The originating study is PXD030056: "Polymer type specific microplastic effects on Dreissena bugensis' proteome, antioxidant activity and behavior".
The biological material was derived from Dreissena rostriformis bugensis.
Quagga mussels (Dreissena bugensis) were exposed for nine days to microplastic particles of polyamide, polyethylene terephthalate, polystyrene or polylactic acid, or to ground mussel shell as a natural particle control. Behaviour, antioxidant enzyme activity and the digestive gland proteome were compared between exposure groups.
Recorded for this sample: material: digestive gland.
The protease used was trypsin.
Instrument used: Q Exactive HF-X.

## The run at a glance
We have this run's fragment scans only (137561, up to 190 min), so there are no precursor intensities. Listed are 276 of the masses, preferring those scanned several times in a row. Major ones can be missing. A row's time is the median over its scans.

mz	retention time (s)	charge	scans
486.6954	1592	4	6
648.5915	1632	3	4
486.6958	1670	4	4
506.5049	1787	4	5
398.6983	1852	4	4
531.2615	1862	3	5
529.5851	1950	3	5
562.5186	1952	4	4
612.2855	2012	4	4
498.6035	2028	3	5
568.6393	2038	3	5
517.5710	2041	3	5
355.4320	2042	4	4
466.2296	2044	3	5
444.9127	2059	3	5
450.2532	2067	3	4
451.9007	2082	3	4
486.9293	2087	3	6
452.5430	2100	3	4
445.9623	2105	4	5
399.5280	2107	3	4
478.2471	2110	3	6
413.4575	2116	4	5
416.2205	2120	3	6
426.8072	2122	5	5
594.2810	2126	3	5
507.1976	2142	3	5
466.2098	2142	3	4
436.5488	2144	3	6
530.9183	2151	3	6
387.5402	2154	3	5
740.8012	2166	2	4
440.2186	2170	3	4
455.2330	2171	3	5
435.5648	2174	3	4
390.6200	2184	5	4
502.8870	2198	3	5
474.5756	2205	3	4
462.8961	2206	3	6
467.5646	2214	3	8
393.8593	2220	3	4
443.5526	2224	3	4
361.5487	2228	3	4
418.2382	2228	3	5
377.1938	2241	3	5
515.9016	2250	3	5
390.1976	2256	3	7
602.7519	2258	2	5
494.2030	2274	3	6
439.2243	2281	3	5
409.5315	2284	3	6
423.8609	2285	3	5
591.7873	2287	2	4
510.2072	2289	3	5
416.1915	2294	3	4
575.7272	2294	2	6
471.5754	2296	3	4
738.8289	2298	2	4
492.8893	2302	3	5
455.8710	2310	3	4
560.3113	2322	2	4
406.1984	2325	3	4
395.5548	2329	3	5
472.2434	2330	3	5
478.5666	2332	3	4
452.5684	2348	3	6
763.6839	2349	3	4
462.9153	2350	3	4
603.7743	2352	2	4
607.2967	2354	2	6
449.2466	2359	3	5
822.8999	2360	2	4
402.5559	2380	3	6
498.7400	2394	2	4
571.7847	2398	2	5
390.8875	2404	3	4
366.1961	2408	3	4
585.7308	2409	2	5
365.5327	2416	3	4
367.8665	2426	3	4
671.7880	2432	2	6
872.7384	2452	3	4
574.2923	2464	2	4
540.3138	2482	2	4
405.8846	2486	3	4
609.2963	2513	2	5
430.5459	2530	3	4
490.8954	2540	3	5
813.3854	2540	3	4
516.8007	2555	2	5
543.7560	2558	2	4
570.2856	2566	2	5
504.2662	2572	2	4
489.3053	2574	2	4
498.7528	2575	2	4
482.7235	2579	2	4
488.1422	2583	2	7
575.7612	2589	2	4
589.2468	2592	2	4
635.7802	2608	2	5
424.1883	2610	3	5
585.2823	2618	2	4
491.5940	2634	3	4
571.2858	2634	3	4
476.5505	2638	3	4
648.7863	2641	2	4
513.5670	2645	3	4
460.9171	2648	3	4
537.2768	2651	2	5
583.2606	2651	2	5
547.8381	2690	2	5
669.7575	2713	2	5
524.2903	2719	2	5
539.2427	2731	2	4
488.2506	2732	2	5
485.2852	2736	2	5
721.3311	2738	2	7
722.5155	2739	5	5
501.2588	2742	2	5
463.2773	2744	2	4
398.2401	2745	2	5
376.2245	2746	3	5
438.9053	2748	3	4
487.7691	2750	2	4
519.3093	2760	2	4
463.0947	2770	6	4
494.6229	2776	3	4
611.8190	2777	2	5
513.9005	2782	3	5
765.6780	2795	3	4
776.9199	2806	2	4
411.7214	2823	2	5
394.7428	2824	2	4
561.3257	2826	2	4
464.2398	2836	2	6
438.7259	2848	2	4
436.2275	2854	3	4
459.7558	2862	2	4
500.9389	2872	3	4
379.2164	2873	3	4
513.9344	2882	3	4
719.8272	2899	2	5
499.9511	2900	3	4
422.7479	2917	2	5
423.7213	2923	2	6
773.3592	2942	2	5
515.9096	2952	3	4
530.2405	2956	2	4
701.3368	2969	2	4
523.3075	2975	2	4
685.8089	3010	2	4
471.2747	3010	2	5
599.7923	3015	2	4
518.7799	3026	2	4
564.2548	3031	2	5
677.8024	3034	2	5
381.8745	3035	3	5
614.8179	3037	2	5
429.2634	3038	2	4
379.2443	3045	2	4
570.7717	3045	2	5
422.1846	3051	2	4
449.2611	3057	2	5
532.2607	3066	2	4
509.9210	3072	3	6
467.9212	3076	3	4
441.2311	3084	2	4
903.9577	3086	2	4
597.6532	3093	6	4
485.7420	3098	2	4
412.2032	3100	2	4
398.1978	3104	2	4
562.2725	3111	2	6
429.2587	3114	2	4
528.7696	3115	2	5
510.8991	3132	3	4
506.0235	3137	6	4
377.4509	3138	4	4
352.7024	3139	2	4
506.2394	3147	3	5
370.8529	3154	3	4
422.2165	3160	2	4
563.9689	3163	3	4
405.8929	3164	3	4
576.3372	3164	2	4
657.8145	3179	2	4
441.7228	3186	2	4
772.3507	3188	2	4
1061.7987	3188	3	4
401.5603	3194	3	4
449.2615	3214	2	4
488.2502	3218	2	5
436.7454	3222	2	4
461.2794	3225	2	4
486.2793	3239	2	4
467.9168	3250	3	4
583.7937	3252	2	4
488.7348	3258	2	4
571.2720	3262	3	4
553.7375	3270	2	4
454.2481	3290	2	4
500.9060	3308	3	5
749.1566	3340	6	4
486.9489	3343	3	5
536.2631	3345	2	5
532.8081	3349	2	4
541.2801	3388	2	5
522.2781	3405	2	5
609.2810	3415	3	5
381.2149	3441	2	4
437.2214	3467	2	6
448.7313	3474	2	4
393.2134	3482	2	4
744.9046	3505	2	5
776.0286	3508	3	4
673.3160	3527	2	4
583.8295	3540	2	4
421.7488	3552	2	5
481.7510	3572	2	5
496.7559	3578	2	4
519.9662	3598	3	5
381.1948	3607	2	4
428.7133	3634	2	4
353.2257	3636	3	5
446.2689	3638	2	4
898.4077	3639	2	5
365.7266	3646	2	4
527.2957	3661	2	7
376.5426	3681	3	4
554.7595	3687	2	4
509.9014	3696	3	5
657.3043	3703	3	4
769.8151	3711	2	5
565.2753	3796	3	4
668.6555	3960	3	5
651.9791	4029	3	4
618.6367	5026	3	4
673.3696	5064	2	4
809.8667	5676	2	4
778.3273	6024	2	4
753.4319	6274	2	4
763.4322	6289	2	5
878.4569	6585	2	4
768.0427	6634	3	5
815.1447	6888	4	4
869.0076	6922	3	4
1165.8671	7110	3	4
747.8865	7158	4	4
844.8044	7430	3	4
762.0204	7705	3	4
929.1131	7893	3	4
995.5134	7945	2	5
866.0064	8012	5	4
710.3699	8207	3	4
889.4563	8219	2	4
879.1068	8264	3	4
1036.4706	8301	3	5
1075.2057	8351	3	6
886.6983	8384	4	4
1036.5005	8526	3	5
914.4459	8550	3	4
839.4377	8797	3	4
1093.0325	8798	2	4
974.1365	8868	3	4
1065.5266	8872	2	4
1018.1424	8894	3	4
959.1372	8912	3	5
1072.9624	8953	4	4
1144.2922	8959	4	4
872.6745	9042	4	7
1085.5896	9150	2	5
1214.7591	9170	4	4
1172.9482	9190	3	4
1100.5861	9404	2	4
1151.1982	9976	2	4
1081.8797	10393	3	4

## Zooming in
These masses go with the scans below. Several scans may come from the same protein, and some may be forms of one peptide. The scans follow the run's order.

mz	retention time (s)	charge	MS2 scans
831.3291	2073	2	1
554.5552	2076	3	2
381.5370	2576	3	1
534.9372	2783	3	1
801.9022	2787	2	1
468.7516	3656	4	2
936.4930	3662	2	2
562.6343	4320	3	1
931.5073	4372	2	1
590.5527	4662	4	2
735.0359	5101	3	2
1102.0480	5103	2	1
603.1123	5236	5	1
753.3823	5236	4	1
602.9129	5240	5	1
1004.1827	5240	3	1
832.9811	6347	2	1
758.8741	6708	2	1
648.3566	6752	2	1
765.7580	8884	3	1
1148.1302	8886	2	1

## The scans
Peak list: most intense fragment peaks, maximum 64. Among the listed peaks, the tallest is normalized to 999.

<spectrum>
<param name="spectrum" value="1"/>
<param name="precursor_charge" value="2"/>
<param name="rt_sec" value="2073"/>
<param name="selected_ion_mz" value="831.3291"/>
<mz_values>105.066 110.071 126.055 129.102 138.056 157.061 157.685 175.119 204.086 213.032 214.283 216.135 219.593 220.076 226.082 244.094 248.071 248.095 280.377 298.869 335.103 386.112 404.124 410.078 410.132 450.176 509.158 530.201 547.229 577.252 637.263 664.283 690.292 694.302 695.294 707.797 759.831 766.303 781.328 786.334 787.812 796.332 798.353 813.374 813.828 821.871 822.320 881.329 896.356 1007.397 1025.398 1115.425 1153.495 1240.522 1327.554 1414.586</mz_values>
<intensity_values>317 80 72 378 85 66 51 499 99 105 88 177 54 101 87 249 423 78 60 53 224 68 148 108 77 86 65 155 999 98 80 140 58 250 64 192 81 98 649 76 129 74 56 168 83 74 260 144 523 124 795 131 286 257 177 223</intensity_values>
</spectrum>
Ranking:
* SC[+57.0215]SSSKEDSFPC[+57.0215]DR (high, 99%)
Ion assignments: 175.119 = y(1), 450.176 = y(3), 547.229 = y(4), 694.302 = y(5), 781.328 = y(6), 896.356 = y(7), 1025.398 = y(8), 1153.495 = y(9), 577.252 = y(9)++, 1240.522 = y(10), 1327.554 = y(11), 664.283 = y(11)++, 1414.586 = y(12), 707.797 = y(12)++, 787.812 = y(13)++, 248.071 = b(2), 335.103 = b(3), 637.263 = b(6), 766.303 = b(7), 881.329 = b(8), 1115.425 = b(10), 530.201 = y(4)-NH3, 1007.397 = y(8)-H2O, 404.124 = b(4)-H2O, 220.076 = a(2), 822.320 = p-H2O++, 216.135 = internal SK

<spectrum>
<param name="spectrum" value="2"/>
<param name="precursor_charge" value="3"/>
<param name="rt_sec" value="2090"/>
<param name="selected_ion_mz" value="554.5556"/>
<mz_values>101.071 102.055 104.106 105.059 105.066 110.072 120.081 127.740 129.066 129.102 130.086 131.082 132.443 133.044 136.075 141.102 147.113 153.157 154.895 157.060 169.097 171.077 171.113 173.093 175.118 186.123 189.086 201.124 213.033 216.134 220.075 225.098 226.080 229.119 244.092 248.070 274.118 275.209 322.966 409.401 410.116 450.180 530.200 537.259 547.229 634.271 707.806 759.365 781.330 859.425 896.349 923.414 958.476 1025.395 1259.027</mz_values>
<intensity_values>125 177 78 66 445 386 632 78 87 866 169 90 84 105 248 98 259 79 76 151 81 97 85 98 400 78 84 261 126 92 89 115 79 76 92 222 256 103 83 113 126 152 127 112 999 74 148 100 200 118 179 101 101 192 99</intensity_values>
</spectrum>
The same neutral mass as scan 1, in a different charge state and at about the same time. The peaks in common include scan 1's b(2), y(1), y(3), y(4), y(6), y(7), y(8) and y(12)++.
Ranking:
* SC[+57.0215]SSSKEDSFPC[+57.0215]DR (high, 99%)
Ion assignments: 175.118 = y(1), 450.180 = y(3), 547.229 = y(4), 274.118 = y(4)++, 781.330 = y(6), 896.349 = y(7), 1025.395 = y(8), 707.806 = y(12)++, 248.070 = b(2), 530.200 = y(4)-NH3, 220.075 = a(2), 102.055 = imm(E), 120.081 = imm(F), 133.044 = imm(C(cam))

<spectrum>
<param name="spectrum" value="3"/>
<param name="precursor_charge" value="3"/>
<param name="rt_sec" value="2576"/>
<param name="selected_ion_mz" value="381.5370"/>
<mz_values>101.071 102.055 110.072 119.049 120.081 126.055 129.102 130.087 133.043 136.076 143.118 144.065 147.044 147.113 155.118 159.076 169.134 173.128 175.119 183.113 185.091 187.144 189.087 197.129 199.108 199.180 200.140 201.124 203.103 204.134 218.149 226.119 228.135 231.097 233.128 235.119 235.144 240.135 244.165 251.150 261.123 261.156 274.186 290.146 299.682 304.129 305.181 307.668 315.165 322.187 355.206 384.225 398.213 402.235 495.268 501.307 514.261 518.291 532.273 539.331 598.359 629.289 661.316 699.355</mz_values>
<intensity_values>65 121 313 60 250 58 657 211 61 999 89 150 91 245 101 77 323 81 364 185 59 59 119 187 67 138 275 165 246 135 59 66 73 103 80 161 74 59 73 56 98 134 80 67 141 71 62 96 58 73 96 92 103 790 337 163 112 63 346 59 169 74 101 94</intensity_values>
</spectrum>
Ranking:
* NLGTYVPHNK (medium, 80%)
Ion assignments: 147.113 = y(1), 261.156 = y(2), 398.213 = y(3), 495.268 = y(4), 228.135 = b(2), 129.102 = y(1)-H2O, 130.087 = y(1)-NH3, 200.140 = a(2), 110.072 = imm(H), 136.076 = imm(Y)

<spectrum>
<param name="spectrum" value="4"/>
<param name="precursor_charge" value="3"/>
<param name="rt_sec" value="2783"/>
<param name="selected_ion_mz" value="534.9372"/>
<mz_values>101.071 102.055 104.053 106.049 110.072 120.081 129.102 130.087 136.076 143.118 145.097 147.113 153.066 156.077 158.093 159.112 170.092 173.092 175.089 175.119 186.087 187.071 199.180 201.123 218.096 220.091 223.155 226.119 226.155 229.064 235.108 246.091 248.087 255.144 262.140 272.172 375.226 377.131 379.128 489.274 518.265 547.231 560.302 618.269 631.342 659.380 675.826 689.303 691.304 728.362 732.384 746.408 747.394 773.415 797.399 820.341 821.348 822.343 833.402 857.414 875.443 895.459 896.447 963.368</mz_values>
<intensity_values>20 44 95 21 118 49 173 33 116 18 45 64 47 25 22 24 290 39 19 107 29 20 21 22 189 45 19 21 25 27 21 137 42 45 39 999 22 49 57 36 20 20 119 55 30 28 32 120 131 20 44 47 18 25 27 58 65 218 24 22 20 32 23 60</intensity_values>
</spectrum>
Ranking:
* VKENAGEESVANLDK (fairly high, 90%)
Ion assignments: 147.113 = y(1), 262.140 = y(2), 375.226 = y(3), 489.274 = y(4), 560.302 = y(5), 659.380 = y(6), 746.408 = y(7), 875.443 = y(8), 728.362 = b(7), 857.414 = b(8), 129.102 = y(1)-H2O, 130.087 = y(1)-NH3, 102.055 = imm(E)

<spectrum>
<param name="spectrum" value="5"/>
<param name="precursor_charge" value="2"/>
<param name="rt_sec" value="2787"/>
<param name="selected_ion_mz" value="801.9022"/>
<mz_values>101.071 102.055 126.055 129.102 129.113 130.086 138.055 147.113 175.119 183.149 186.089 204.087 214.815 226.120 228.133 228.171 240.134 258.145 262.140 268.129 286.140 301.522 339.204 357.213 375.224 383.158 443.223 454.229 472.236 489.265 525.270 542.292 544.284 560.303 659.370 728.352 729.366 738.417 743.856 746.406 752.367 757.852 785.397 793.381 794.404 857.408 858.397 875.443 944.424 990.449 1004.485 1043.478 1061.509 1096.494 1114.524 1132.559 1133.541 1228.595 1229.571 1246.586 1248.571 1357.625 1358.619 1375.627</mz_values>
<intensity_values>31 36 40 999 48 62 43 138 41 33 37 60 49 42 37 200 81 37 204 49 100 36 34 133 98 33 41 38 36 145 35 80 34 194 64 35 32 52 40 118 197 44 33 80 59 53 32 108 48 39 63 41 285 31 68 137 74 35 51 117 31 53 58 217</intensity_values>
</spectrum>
Same neutral mass as scan 4, at another charge and at about the same time. Shared peaks include scan 4's y(1), y(2), y(3), y(4), y(5), y(6), y(7) and y(8).
Ranking:
* VKENAGEESVANLDK (high, 99%)
Ion assignments: 147.113 = y(1), 262.140 = y(2), 375.224 = y(3), 489.265 = y(4), 560.303 = y(5), 659.370 = y(6), 746.406 = y(7), 875.443 = y(8), 1004.485 = y(9), 1061.509 = y(10), 1132.559 = y(11), 1246.586 = y(12), 1375.627 = y(13), 752.367 = y(14)++, 228.171 = b(2), 357.213 = b(3), 542.292 = b(5), 728.352 = b(7), 857.408 = b(8), 944.424 = b(9), 1114.524 = b(11), 1228.595 = b(12), 129.102 = y(1)-H2O, 130.086 = y(1)-NH3, 472.236 = y(4)-NH3, 729.366 = y(7)-NH3, 1229.571 = y(12)-NH3, 1357.625 = y(13)-H2O, 1358.619 = y(13)-NH3, 743.856 = y(14)-NH3++, 339.204 = b(3)-H2O, 454.229 = b(4)-NH3, 525.270 = b(5)-NH3, 793.381 = p-NH3++, 228.133 = internal NL, 240.134 = internal KE-H2O, 258.145 = internal KE, 443.223 = internal KENA, 102.055 = imm(E)

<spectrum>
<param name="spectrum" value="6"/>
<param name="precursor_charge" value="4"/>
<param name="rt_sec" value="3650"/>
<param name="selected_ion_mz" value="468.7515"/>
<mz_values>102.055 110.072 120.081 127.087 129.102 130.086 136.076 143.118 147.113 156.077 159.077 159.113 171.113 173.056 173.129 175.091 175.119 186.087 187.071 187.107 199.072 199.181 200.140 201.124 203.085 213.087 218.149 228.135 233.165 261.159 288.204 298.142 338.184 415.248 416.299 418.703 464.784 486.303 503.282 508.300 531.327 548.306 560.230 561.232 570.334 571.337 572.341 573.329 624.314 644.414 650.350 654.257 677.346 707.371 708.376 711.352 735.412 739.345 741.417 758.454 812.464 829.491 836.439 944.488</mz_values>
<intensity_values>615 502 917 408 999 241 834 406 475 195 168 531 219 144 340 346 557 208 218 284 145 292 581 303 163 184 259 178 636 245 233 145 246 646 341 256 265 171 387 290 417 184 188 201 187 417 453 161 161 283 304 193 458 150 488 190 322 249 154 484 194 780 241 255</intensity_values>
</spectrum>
Relative to scan 5, this peptide measures about 269.19 Da heavier. Shifted by that mass: scan 5's y(1) to 416.299 (y(3) here), y(2) to 531.327 (y(4) here), y(3) to 644.414 (y(5) here), y(4) to 758.454 (y(6) here), y(5) to 829.491 (y(7) here).
Ranking:
* VKENAGEESVANLDKLR (high, 99%)
Ion assignments: 175.119 = y(1), 288.204 = y(2), 416.299 = y(3), 531.327 = y(4), 644.414 = y(5), 758.454 = y(6), 829.491 = y(7), 415.248 = y(7)++, 464.784 = y(8)++, 508.300 = y(9)++, 200.140 = y(3)-NH3++, 812.464 = y(7)-NH3, 102.055 = imm(E)

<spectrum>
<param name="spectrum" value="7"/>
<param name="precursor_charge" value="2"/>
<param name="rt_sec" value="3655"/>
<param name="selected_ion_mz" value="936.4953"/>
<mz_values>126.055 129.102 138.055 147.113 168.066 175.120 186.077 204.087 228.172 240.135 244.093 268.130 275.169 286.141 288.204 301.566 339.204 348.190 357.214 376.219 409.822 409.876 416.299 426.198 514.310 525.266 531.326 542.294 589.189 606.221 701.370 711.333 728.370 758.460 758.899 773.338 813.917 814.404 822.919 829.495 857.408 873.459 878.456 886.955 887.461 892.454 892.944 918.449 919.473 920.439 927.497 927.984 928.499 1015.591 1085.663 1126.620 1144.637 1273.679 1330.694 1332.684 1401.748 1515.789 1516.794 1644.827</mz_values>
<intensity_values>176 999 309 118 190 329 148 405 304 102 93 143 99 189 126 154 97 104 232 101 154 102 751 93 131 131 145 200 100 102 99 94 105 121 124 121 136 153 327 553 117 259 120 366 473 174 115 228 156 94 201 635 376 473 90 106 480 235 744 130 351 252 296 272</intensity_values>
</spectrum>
Same neutral mass as scan 6, in a different charge state and at about the same time. Recurring here: scan 6's y(1), y(2), y(3), y(4), y(6) and y(7).
Ranking:
* VKENAGEESVANLDKLR (high, 99%)
Ion assignments: 175.120 = y(1), 288.204 = y(2), 416.299 = y(3), 531.326 = y(4), 758.460 = y(6), 829.495 = y(7), 1015.591 = y(9), 1144.637 = y(10), 1273.679 = y(11), 1330.694 = y(12), 1401.748 = y(13), 701.370 = y(13)++, 1515.789 = y(14), 1644.827 = y(15), 822.919 = y(15)++, 886.955 = y(16)++, 228.172 = b(2), 357.214 = b(3), 542.294 = b(5), 728.370 = b(7), 857.408 = b(8), 1126.620 = y(10)-H2O, 813.917 = y(15)-H2O++, 814.404 = y(15)-NH3++, 878.456 = y(16)-NH3++, 339.204 = b(3)-H2O, 525.266 = b(5)-NH3, 711.333 = b(7)-NH3, 927.497 = p-H2O++, 927.984 = p-NH3++, 244.093 = internal EN, 887.461 = y(16)++ M+1, 1516.794 = y(14) M+1

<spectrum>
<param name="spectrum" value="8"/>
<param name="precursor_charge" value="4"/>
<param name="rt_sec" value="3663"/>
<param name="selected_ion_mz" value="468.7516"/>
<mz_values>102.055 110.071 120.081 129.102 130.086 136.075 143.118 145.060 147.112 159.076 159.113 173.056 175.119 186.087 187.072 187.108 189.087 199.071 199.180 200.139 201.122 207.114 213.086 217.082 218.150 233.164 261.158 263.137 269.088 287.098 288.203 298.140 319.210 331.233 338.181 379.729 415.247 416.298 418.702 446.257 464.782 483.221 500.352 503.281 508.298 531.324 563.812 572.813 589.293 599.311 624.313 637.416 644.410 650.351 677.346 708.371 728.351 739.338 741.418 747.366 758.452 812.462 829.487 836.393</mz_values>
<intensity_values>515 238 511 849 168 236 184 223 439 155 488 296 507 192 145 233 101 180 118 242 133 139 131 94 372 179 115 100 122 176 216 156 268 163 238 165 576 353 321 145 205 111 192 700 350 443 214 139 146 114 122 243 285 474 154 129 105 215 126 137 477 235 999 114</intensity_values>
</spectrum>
Same precursor as scan 6 and at about the same time. Shared peaks include that scan's y(3), y(4), y(5), y(6), y(7), y(7)++, y(8)++ and y(9)++.
Ranking:
* VKENAGEESVANLDKLR (high, 99%)
Ion assignments: 175.119 = y(1), 288.203 = y(2), 416.298 = y(3), 531.324 = y(4), 644.410 = y(5), 758.452 = y(6), 379.729 = y(6)++, 829.487 = y(7), 415.247 = y(7)++, 464.782 = y(8)++, 508.298 = y(9)++, 599.311 = b(6), 728.351 = b(7), 200.139 = y(3)-NH3++, 741.418 = y(6)-NH3, 812.462 = y(7)-NH3, 563.812 = y(10)-H2O++, 263.137 = b(5)-NH3++, 102.055 = imm(E)

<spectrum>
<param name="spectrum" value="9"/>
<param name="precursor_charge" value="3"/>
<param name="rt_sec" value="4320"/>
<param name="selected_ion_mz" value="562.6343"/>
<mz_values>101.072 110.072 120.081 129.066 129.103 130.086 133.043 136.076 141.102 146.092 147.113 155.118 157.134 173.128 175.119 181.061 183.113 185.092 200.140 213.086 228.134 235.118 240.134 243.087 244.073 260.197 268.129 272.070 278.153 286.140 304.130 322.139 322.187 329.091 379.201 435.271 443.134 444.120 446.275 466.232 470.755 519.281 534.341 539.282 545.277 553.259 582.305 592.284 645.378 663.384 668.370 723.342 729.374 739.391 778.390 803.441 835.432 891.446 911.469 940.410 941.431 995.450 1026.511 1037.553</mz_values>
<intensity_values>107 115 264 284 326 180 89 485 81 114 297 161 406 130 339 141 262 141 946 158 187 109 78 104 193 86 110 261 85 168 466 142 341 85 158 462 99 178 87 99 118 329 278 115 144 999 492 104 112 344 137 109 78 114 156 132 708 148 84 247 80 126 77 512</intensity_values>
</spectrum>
Ranking:
* NLGTYVPHNKDWLK selected as M+1 (high, 99%)
Ion assignments: 147.113 = y(1), 260.197 = y(2), 446.275 = y(3), 803.441 = y(6), 470.755 = y(7)++, 1037.553 = y(8), 519.281 = y(8)++, 729.374 = y(12)++, 228.134 = b(2), 129.103 = y(1)-H2O, 130.086 = y(1)-NH3, 268.129 = b(3)-NH3, 200.140 = a(2), 304.130 = internal GTY-H2O, 322.139 = internal GTY, 592.284 = internal PHNKD, 110.072 = imm(H), 136.076 = imm(Y)

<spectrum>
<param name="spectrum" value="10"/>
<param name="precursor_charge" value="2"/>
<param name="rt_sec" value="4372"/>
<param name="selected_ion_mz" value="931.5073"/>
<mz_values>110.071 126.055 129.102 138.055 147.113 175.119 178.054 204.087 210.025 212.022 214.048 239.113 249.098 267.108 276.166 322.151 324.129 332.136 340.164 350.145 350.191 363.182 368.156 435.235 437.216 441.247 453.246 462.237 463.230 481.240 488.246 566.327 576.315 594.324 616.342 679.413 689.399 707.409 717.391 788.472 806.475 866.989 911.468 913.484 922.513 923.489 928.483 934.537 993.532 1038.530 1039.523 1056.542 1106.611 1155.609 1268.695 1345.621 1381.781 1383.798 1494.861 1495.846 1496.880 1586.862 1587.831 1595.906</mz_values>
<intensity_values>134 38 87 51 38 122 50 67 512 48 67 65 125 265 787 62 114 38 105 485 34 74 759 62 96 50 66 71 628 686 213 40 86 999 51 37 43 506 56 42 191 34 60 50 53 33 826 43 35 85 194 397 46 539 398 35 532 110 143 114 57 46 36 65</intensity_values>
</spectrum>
Ranking:
* [+42.0106]-SHTILLVQPNTKPDTR (high, 99%)
Ion assignments: 175.119 = y(1), 276.166 = y(2), 488.246 = y(4), 616.342 = y(5), 717.391 = y(6), 928.483 = y(8), 1056.542 = y(9), 1155.609 = y(10), 1268.695 = y(11), 1381.781 = y(12), 1494.861 = y(13), 1595.906 = y(14), 866.989 = y(15)++, 267.108 = b(2), 368.156 = b(3), 481.240 = b(4), 594.324 = b(5), 707.409 = b(6), 806.475 = b(7), 934.537 = b(8), 1586.862 = b(14), 1038.530 = y(9)-H2O, 1039.523 = y(9)-NH3, 249.098 = b(2)-H2O, 350.145 = b(3)-H2O, 463.230 = b(4)-H2O, 576.315 = b(5)-H2O, 689.399 = b(6)-H2O, 788.472 = b(7)-H2O, 239.113 = a(2), 340.164 = a(3), 453.246 = a(4), 566.327 = a(5), 679.413 = a(6), 922.513 = p-H2O++, 441.247 = internal PNTK, 110.071 = imm(H)

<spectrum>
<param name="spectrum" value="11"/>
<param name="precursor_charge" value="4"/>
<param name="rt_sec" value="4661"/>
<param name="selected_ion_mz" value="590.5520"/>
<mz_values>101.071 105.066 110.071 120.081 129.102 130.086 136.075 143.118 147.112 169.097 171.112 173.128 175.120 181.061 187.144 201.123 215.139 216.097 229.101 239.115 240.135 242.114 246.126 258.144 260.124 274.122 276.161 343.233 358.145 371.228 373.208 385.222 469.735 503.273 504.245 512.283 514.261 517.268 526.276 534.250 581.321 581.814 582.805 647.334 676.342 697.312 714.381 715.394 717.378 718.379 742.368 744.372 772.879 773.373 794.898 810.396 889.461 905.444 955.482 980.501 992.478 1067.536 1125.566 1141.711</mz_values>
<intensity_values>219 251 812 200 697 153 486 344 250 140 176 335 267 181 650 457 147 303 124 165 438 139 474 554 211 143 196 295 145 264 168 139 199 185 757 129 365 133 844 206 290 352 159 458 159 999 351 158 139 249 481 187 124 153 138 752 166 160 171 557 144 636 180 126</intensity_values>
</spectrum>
Ranking:
* RLDEIDYSKPAAGQTPLPMEK (fairly high, 90%)
Ion assignments: 147.112 = y(1), 504.245 = y(4), 714.381 = y(6), 385.222 = b(3), 514.261 = b(4), 742.368 = b(6), 905.444 = b(7), 992.478 = b(8), 772.879 = b(14)++, 129.102 = y(1)-H2O, 130.086 = y(1)-NH3, 258.144 = y(2)-H2O, 1125.566 = y(11)-NH3, 240.135 = internal PAA, 358.145 = internal PME, 101.071 = imm(Q), 136.075 = imm(Y)
Further peaks fit a co-eluting peptide: ISGLIYEETR [z=2] - 175.120 = y(1), 201.123 = b(2), 371.228 = b(4), 534.250 = y(4), 697.312 = y(5), 810.396 = y(6), 980.501 = y(8), 1067.536 = y(9)

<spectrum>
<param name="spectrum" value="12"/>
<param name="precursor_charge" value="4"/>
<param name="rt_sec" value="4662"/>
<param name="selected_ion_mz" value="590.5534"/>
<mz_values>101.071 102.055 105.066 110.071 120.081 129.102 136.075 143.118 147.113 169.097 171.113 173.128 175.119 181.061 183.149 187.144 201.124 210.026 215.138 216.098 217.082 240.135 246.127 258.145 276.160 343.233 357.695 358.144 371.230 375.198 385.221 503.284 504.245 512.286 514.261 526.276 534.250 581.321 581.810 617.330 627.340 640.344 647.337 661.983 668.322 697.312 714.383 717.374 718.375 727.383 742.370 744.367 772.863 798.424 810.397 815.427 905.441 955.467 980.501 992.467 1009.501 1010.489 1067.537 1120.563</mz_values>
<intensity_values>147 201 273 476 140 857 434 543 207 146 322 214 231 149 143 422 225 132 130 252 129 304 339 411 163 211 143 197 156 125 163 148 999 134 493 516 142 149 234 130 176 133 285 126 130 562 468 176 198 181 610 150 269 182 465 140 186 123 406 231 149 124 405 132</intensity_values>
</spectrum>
The same precursor as scan 11 and at about the same time. Recurring here: scan 11's b(3), b(4), b(6), b(7), b(8), y(1), y(4) and y(6).
Ranking:
* RLDEIDYSKPAAGQTPLPMEK (high, 99%)
Ion assignments: 147.113 = y(1), 504.245 = y(4), 617.330 = y(5), 714.383 = y(6), 357.695 = y(6)++, 815.427 = y(7), 385.221 = b(3), 514.261 = b(4), 627.340 = b(5), 742.370 = b(6), 905.441 = b(7), 992.467 = b(8), 1120.563 = b(9), 129.102 = y(1)-H2O, 258.145 = y(2)-H2O, 240.135 = internal PAA, 358.144 = internal PME, 101.071 = imm(Q), 102.055 = imm(E), 136.075 = imm(Y)
Further peaks fit a co-eluting peptide: ISGLIYEETR [z=2] - 175.119 = y(1), 201.124 = b(2), 371.230 = b(4), 534.250 = y(4), 697.312 = y(5), 810.397 = y(6), 980.501 = y(8), 1067.537 = y(9)

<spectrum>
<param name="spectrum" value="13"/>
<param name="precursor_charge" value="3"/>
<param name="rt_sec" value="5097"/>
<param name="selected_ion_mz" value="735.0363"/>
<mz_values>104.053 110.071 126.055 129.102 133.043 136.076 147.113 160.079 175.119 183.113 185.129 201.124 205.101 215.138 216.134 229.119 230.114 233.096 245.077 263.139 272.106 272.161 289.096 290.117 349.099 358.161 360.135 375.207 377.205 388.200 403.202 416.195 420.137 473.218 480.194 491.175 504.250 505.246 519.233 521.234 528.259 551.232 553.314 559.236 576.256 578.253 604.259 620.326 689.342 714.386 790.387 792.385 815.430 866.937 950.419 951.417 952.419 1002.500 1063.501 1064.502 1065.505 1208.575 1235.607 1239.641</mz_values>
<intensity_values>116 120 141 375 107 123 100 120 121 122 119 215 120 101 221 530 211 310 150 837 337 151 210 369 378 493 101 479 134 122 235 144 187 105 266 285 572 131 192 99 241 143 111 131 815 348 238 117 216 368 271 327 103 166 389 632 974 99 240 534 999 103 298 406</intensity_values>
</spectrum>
Against scan 11, this peptide measures about 156.09 Da lighter. Shared peaks include scan 11's y(1), y(4) and y(6). Shifted by that mass: scan 11's b(4) to 358.161 (b(3) here).
Ranking:
* LDEIDYSKPAAGQTPLPMEK (fairly high, 90%)
Ion assignments: 147.113 = y(1), 504.250 = y(4), 714.386 = y(6), 815.430 = y(7), 1239.641 = y(12), 620.326 = y(12)++, 866.937 = y(16)++, 229.119 = b(2), 358.161 = b(3), 129.102 = y(1)-H2O, 201.124 = a(2), 104.053 = imm(M), 136.076 = imm(Y)

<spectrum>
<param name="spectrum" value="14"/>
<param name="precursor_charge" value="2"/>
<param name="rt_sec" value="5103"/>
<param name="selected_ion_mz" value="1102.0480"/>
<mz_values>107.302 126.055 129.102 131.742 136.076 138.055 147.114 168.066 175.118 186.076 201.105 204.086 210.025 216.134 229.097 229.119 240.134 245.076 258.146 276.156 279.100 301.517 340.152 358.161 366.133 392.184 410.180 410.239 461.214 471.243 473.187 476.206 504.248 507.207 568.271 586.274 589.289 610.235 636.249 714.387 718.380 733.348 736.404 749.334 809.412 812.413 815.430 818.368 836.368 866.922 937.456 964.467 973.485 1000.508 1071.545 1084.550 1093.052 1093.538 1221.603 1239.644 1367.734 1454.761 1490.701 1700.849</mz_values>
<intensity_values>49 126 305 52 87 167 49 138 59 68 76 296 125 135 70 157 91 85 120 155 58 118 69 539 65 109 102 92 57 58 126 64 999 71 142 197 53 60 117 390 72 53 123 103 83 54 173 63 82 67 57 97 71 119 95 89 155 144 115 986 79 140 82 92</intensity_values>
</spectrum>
The same neutral mass as scan 13, in a different charge state and at about the same time. Recurring here: scan 13's b(2), b(3), y(1), y(4), y(6), y(7), y(12) and y(16)++.
Ranking:
* LDEIDYSKPAAGQTPLPMEK (high, 99%)
Ion assignments: 147.114 = y(1), 276.156 = y(2), 504.248 = y(4), 714.387 = y(6), 815.430 = y(7), 1000.508 = y(9), 1071.545 = y(10), 1239.644 = y(12), 1367.734 = y(13), 1454.761 = y(14), 809.412 = y(15)++, 866.922 = y(16)++, 229.119 = b(2), 358.161 = b(3), 471.243 = b(4), 586.274 = b(5), 749.334 = b(6), 836.368 = b(7), 964.467 = b(8), 129.102 = y(1)-H2O, 258.146 = y(2)-H2O, 340.152 = b(3)-H2O, 568.271 = b(5)-H2O, 818.368 = b(7)-H2O, 1093.052 = p-H2O++, 1093.538 = p-NH3++, 216.134 = internal SK, 240.134 = internal PAA, 245.076 = internal DE, 279.100 = internal DY, 392.184 = internal IDY, 473.187 = internal DEID, 136.076 = imm(Y)

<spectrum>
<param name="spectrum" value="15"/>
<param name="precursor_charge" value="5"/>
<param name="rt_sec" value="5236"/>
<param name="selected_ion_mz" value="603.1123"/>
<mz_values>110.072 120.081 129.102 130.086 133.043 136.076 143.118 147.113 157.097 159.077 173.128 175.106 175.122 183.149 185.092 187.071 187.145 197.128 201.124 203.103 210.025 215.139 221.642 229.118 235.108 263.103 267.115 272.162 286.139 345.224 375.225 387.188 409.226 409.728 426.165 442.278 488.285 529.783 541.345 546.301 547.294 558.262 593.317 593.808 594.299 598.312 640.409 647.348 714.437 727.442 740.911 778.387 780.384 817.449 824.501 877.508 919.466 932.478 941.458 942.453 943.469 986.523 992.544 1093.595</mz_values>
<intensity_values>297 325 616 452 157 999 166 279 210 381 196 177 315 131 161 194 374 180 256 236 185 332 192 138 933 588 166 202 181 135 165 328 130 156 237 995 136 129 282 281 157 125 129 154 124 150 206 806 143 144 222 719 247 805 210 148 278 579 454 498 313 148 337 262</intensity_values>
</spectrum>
Ranking:
* TTLEYRPVIDHTLDEKDC[+57.0215]PSVVPAVR selected as M+1 (fairly high, 90%)
Ion assignments: 175.122 = y(1), 345.224 = y(3), 442.278 = y(4), 221.642 = y(4)++, 541.345 = y(5), 640.409 = y(6), 727.442 = y(7), 824.501 = y(8), 203.103 = b(2), 185.092 = b(2)-H2O, 175.106 = a(2), 110.072 = imm(H), 133.043 = imm(C(cam)), 136.076 = imm(Y)

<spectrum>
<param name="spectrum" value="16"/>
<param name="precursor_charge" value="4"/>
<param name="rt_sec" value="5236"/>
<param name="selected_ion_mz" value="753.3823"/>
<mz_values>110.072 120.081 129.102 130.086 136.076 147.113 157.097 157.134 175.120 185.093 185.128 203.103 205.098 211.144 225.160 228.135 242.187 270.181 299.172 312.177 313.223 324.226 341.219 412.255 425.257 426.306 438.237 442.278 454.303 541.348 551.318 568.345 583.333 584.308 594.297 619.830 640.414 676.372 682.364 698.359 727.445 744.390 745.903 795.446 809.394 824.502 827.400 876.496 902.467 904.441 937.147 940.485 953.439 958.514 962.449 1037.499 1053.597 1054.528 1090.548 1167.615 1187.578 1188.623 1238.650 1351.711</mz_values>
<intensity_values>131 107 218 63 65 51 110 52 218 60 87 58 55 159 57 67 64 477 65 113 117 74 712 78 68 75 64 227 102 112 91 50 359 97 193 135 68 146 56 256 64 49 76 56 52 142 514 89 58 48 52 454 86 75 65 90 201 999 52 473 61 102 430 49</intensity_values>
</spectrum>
Ranking:
* TTLEYRPVIDHTLDEKDC[+57.0215]PSVVPAVR (fairly high, 90%)
Ion assignments: 175.120 = y(1), 442.278 = y(4), 541.348 = y(5), 640.414 = y(6), 727.445 = y(7), 824.502 = y(8), 203.103 = b(2), 1188.623 = b(10), 425.257 = y(4)-NH3, 185.093 = b(2)-H2O, 110.072 = imm(H), 136.076 = imm(Y)

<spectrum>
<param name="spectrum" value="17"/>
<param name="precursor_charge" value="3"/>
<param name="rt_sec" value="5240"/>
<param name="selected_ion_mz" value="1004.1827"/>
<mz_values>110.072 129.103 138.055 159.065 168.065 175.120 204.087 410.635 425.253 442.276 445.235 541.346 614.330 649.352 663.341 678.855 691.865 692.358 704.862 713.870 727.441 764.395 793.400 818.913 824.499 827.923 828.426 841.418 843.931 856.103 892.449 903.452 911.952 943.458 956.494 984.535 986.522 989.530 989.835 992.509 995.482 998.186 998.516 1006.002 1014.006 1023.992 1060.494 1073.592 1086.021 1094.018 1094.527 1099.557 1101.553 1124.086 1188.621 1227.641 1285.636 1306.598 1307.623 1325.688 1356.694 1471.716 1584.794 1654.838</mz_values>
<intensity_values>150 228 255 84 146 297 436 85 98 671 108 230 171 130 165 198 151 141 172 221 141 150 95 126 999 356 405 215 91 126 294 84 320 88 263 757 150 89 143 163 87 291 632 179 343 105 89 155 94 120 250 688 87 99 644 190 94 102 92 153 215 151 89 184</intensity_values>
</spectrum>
Same neutral mass as scan 16, at another charge and at about the same time. Recurring here: that scan's b(10), y(1), y(4), y(5), y(7) and y(8).
Ranking:
* TTLEYRPVIDHTLDEKDC[+57.0215]PSVVPAVR (high, 99%)
Ion assignments: 175.120 = y(1), 442.276 = y(4), 541.346 = y(5), 727.441 = y(7), 824.499 = y(8), 984.535 = y(9), 1099.557 = y(10), 1227.641 = y(11), 614.330 = y(11)++, 1356.694 = y(12), 678.855 = y(12)++, 1471.716 = y(13), 1584.794 = y(14), 911.952 = y(16)++, 1124.086 = y(20)++, 445.235 = b(4), 764.395 = b(6), 1073.592 = b(9), 1188.621 = b(10), 1325.688 = b(11), 663.341 = b(11)++, 713.870 = b(12)++, 1654.838 = b(14), 827.923 = b(14)++, 892.449 = b(15)++, 956.494 = b(16)++, 1014.006 = b(17)++, 1094.018 = b(18)++, 425.253 = y(4)-NH3, 903.452 = y(16)-NH3++, 704.862 = b(12)-H2O++, 818.913 = b(14)-H2O++, 998.186 = p-H2O+++, 998.516 = p-NH3+++, 110.072 = imm(H), 828.426 = b(14)++ M+1, 1094.527 = b(18)++ M+1

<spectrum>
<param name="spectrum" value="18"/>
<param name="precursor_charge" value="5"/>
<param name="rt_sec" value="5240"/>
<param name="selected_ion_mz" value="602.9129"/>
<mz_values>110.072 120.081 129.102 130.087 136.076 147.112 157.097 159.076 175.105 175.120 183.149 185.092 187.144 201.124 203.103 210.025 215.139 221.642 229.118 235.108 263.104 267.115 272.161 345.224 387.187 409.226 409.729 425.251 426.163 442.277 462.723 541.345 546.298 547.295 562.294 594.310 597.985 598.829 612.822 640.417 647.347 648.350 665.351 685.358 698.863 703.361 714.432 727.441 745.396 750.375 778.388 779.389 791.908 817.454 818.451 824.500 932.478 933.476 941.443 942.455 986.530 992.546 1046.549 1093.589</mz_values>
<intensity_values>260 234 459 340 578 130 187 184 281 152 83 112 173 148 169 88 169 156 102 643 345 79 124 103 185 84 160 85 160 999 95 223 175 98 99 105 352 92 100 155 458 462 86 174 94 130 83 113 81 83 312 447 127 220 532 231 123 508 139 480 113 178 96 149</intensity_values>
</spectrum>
The same neutral mass as scan 17, at another charge and at about the same time. Recurring here: scan 17's y(1), y(4), y(5), y(7) and y(8).
Ranking:
* TTLEYRPVIDHTLDEKDC[+57.0215]PSVVPAVR (fairly high, 90%)
Ion assignments: 175.120 = y(1), 345.224 = y(3), 442.277 = y(4), 221.642 = y(4)++, 541.345 = y(5), 640.417 = y(6), 727.441 = y(7), 824.500 = y(8), 203.103 = b(2), 425.251 = y(4)-NH3, 185.092 = b(2)-H2O, 175.105 = a(2), 562.294 = internal LEYR, 110.072 = imm(H), 136.076 = imm(Y)
Further peaks fit a co-eluting peptide: DFYMTNSIGR [z=2] - 263.104 = b(2), 426.163 = b(3), 546.298 = y(5), 647.347 = y(6), 778.388 = y(7)

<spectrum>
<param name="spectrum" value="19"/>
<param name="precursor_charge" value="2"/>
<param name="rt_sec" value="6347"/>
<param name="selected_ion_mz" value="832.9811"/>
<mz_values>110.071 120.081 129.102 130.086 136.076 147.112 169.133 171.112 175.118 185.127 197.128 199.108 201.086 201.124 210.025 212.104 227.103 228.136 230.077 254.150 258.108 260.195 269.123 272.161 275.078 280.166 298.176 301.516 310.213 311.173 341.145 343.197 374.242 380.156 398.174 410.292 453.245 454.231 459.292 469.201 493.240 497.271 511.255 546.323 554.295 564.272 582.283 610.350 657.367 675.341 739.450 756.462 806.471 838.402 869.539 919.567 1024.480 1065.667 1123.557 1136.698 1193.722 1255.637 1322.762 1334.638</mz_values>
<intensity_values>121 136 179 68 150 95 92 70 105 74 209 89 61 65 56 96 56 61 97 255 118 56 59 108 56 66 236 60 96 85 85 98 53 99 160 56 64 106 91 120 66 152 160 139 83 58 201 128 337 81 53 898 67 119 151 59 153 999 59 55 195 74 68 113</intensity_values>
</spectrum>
Ranking:
* GTIAEGAPVIPISAQLK (high, 99%)
Ion assignments: 147.112 = y(1), 260.195 = y(2), 459.292 = y(4), 546.323 = y(5), 756.462 = y(7), 869.539 = y(8), 1065.667 = y(10), 1136.698 = y(11), 1193.722 = y(12), 1322.762 = y(13), 272.161 = b(3), 343.197 = b(4), 129.102 = y(1)-H2O, 130.086 = y(1)-NH3, 254.150 = b(3)-H2O, 454.231 = b(5)-H2O, 511.255 = b(6)-H2O, 582.283 = b(7)-H2O, 169.133 = internal PV-CO, 185.127 = internal IA, 197.128 = internal PV, 201.086 = internal AE, 201.124 = internal IS, 258.108 = internal AEG, 280.166 = internal PIS-H2O, 298.176 = internal PIS, 310.213 = internal PVI, 497.271 = internal PISAQ, 610.350 = internal PISAQL

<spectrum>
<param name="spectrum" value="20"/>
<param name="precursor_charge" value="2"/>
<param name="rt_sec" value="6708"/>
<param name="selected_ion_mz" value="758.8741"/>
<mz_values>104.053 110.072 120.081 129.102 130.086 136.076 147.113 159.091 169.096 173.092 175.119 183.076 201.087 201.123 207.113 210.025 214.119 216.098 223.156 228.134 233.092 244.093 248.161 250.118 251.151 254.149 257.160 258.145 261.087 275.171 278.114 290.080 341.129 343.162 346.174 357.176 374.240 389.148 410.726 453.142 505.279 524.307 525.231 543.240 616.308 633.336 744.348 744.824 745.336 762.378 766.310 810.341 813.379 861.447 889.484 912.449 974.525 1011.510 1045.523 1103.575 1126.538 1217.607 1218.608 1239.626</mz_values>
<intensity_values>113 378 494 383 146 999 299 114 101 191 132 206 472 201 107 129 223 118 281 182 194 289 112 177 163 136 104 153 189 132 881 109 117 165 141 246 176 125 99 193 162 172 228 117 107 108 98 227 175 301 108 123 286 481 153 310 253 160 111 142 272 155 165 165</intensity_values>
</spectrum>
Ranking:
* YNIDVVC[+57.0215]EYITK (high, 99%)
Ion assignments: 147.113 = y(1), 248.161 = y(2), 524.307 = y(4), 813.379 = y(6), 912.449 = y(7), 1011.510 = y(8), 1126.538 = y(9), 1239.626 = y(10), 278.114 = b(2), 129.102 = y(1)-H2O, 130.086 = y(1)-NH3, 261.087 = b(2)-NH3, 250.118 = a(2), 343.162 = internal NID, 389.148 = internal VC[+57.0215]E, 453.142 = internal C[+57.0215]EY, 136.076 = imm(Y)
Further peaks fit a co-eluting peptide: EAVNELVEQMVQK [z=2] - 201.087 = b(2), 275.171 = y(2), 374.240 = y(3), 505.279 = y(4), 543.240 = b(5), 633.336 = y(5), 762.378 = y(6), 861.447 = y(7), 1103.575 = y(9)

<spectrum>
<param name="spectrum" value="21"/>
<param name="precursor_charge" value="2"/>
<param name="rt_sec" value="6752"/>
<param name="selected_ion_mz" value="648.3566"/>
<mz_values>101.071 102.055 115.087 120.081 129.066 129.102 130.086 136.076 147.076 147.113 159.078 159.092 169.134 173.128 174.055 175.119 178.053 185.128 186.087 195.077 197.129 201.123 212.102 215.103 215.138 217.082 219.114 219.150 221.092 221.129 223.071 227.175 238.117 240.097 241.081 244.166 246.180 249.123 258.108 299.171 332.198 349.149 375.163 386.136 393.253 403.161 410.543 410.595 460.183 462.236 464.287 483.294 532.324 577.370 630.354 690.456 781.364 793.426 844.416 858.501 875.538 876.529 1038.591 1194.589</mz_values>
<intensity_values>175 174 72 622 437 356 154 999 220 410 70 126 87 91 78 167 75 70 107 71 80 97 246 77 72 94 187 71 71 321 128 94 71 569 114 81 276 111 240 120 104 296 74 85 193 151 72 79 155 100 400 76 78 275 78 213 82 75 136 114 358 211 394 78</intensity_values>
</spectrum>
Ranking:
* EQYGQILAFVK (high, 99%)
Ion assignments: 147.113 = y(1), 246.180 = y(2), 393.253 = y(3), 464.287 = y(4), 577.370 = y(5), 690.456 = y(6), 875.538 = y(8), 1038.591 = y(9), 258.108 = b(2), 129.102 = y(1)-H2O, 130.086 = y(1)-NH3, 858.501 = y(8)-NH3, 240.097 = b(2)-H2O, 241.081 = b(2)-NH3, 403.161 = b(3)-H2O, 460.183 = b(4)-H2O, 102.055 = a(1), 185.128 = internal LA, 186.087 = internal GQ, 219.114 = internal AF, 221.092 = internal YG, 227.175 = internal IL, 299.171 = internal GQI, 332.198 = internal LAF, 349.149 = internal QYG, 462.236 = internal YGQI, 101.071 = imm(Q), 120.081 = imm(F), 136.076 = imm(Y)

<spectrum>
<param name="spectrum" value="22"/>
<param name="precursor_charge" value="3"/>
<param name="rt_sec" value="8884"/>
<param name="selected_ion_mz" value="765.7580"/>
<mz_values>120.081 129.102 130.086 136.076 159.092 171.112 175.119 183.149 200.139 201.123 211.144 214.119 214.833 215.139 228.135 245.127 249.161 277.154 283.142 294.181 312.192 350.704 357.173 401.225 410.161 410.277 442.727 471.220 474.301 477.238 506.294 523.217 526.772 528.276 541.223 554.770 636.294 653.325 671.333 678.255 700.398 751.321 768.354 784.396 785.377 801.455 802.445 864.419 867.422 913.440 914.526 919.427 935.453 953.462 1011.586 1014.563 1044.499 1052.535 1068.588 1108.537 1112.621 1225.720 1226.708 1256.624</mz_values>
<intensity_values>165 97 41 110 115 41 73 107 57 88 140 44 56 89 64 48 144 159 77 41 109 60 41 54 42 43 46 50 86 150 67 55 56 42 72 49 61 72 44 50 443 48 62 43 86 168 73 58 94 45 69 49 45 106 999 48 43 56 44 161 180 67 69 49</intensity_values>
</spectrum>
Ranking:
* QDLNSLNVSVLTPLTPEVISR (high, 99%)
Ion assignments: 175.119 = y(1), 474.301 = y(4), 700.398 = y(6), 350.704 = y(6)++, 801.455 = y(7), 401.225 = y(7)++, 914.526 = y(8), 1011.586 = y(9), 506.294 = y(9)++, 1112.621 = y(10), 1225.720 = y(11), 357.173 = b(3), 471.220 = b(4), 671.333 = b(6), 785.377 = b(7), 245.127 = y(2)-NH3, 541.223 = b(5)-NH3, 653.325 = b(6)-H2O, 768.354 = b(7)-NH3, 867.422 = b(8)-NH3, 953.462 = b(9)-H2O, 1052.535 = b(10)-H2O, 183.149 = internal PL-CO, 200.139 = internal LN-CO, 201.123 = internal SL, 211.144 = internal PL, 214.119 = internal NV, 215.139 = internal LT, 228.135 = internal LN, 294.181 = internal LTP-H2O, 312.192 = internal LTP

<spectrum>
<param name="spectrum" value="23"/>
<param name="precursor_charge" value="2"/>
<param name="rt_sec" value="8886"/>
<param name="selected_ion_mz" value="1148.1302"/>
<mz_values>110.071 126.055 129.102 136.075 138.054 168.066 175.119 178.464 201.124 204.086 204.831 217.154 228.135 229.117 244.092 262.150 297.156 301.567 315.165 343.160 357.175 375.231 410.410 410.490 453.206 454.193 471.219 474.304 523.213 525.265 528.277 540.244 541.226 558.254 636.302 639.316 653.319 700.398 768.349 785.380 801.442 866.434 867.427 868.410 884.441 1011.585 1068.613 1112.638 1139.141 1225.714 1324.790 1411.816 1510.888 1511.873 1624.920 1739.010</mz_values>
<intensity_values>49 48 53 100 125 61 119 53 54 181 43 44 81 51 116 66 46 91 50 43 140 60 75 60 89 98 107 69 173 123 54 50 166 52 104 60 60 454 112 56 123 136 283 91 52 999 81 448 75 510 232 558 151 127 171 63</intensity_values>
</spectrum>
Same neutral mass as scan 22, at another charge and at about the same time. The peaks in common include that scan's b(7), y(1), y(4), y(6), y(7), y(9), y(10) and y(11).
Ranking:
* QDLNSLNVSVLTPLTPEVISR (high, 99%)
Ion assignments: 175.119 = y(1), 262.150 = y(2), 375.231 = y(3), 474.304 = y(4), 700.398 = y(6), 801.442 = y(7), 1011.585 = y(9), 1112.638 = y(10), 1225.714 = y(11), 1324.790 = y(12), 1411.816 = y(13), 1510.888 = y(14), 1624.920 = y(15), 244.092 = b(2), 357.175 = b(3), 471.219 = b(4), 558.254 = b(5), 785.380 = b(7), 884.441 = b(8), 453.206 = b(4)-H2O, 454.193 = b(4)-NH3, 540.244 = b(5)-H2O, 541.226 = b(5)-NH3, 653.319 = b(6)-H2O, 768.349 = b(7)-NH3, 866.434 = b(8)-H2O, 867.427 = b(8)-NH3, 1139.141 = p-H2O++, 201.124 = internal SL, 228.135 = internal LN, 229.117 = internal DL, 297.156 = internal LNS-H2O, 315.165 = internal LNS, 343.160 = internal DLN

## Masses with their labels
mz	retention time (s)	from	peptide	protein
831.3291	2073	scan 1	SC[+57.0215]SSSKEDSFPC[+57.0215]DR	Tr-type G domain-containing protein (A0A9D4D0E9)
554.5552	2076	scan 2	SC[+57.0215]SSSKEDSFPC[+57.0215]DR	Tr-type G domain-containing protein (A0A9D4D0E9)
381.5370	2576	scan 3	NLGTYVPHNK (uncertain)	Enhancer of rudimentary homolog (A0A9D4R8H9), if the peptide is right
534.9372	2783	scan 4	VKENAGEESVANLDK	succinate dehydrogenase (A0A9D4NM66)
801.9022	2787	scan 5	VKENAGEESVANLDK	succinate dehydrogenase (A0A9D4NM66)
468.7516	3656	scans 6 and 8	VKENAGEESVANLDKLR	succinate dehydrogenase (A0A9D4NM66)
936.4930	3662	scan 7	VKENAGEESVANLDKLR	succinate dehydrogenase (A0A9D4NM66)
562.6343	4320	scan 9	NLGTYVPHNKDWLK selected as M+1	Enhancer of rudimentary homolog (A0A9D4R8H9)
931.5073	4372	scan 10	[+42.0106]-SHTILLVQPNTKPDTR	Enhancer of rudimentary homolog (A0A9D4R8H9)
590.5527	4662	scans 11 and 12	RLDEIDYSKPAAGQTPLPMEK	succinate dehydrogenase (A0A9D4NM66)
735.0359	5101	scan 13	LDEIDYSKPAAGQTPLPMEK	succinate dehydrogenase (A0A9D4NM66)
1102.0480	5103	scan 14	LDEIDYSKPAAGQTPLPMEK	succinate dehydrogenase (A0A9D4NM66)
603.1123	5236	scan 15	TTLEYRPVIDHTLDEKDC[+57.0215]PSVVPAVR selected as M+1	succinate dehydrogenase (A0A9D4NM66)
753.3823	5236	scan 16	TTLEYRPVIDHTLDEKDC[+57.0215]PSVVPAVR	succinate dehydrogenase (A0A9D4NM66)
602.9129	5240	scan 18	TTLEYRPVIDHTLDEKDC[+57.0215]PSVVPAVR	succinate dehydrogenase (A0A9D4NM66)
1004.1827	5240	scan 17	TTLEYRPVIDHTLDEKDC[+57.0215]PSVVPAVR	succinate dehydrogenase (A0A9D4NM66)
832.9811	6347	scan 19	GTIAEGAPVIPISAQLK	Tr-type G domain-containing protein (A0A9D4D0E9)
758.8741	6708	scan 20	YNIDVVC[+57.0215]EYITK	Tr-type G domain-containing protein (A0A9D4D0E9)
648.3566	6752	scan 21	EQYGQILAFVK	Tr-type G domain-containing protein (A0A9D4D0E9)
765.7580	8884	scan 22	QDLNSLNVSVLTPLTPEVISR	Tr-type G domain-containing protein (A0A9D4D0E9)
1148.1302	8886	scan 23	QDLNSLNVSVLTPLTPEVISR	Tr-type G domain-containing protein (A0A9D4D0E9)

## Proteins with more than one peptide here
- Scans 1, 2, 19, 20, 21, 22 and 23: 5 peptides of Tr-type G domain-containing protein (DPMN_042200, A0A9D4D0E9, Dreissena polymorpha). These scans cover residues 19-39, 105-118 and 203-242 of its 258 residues.
- Scans 4, 5, 6, 7, 8, 11, 12, 13, 14, 15, 16, 17 and 18: 5 peptides of succinate dehydrogenase (DPMN_021450, A0A9D4NM66, Dreissena polymorpha). These scans cover residues 77-93, 193-213 and 229-254 of its 256 residues.
- Scans 9 and 10: 2 peptides of Enhancer of rudimentary homolog (DPMN_101622, A0A9D4R8H9, Dreissena polymorpha). These scans cover residues 2-17 and 75-88 of its 101 residues. Scan 3 may belong here too.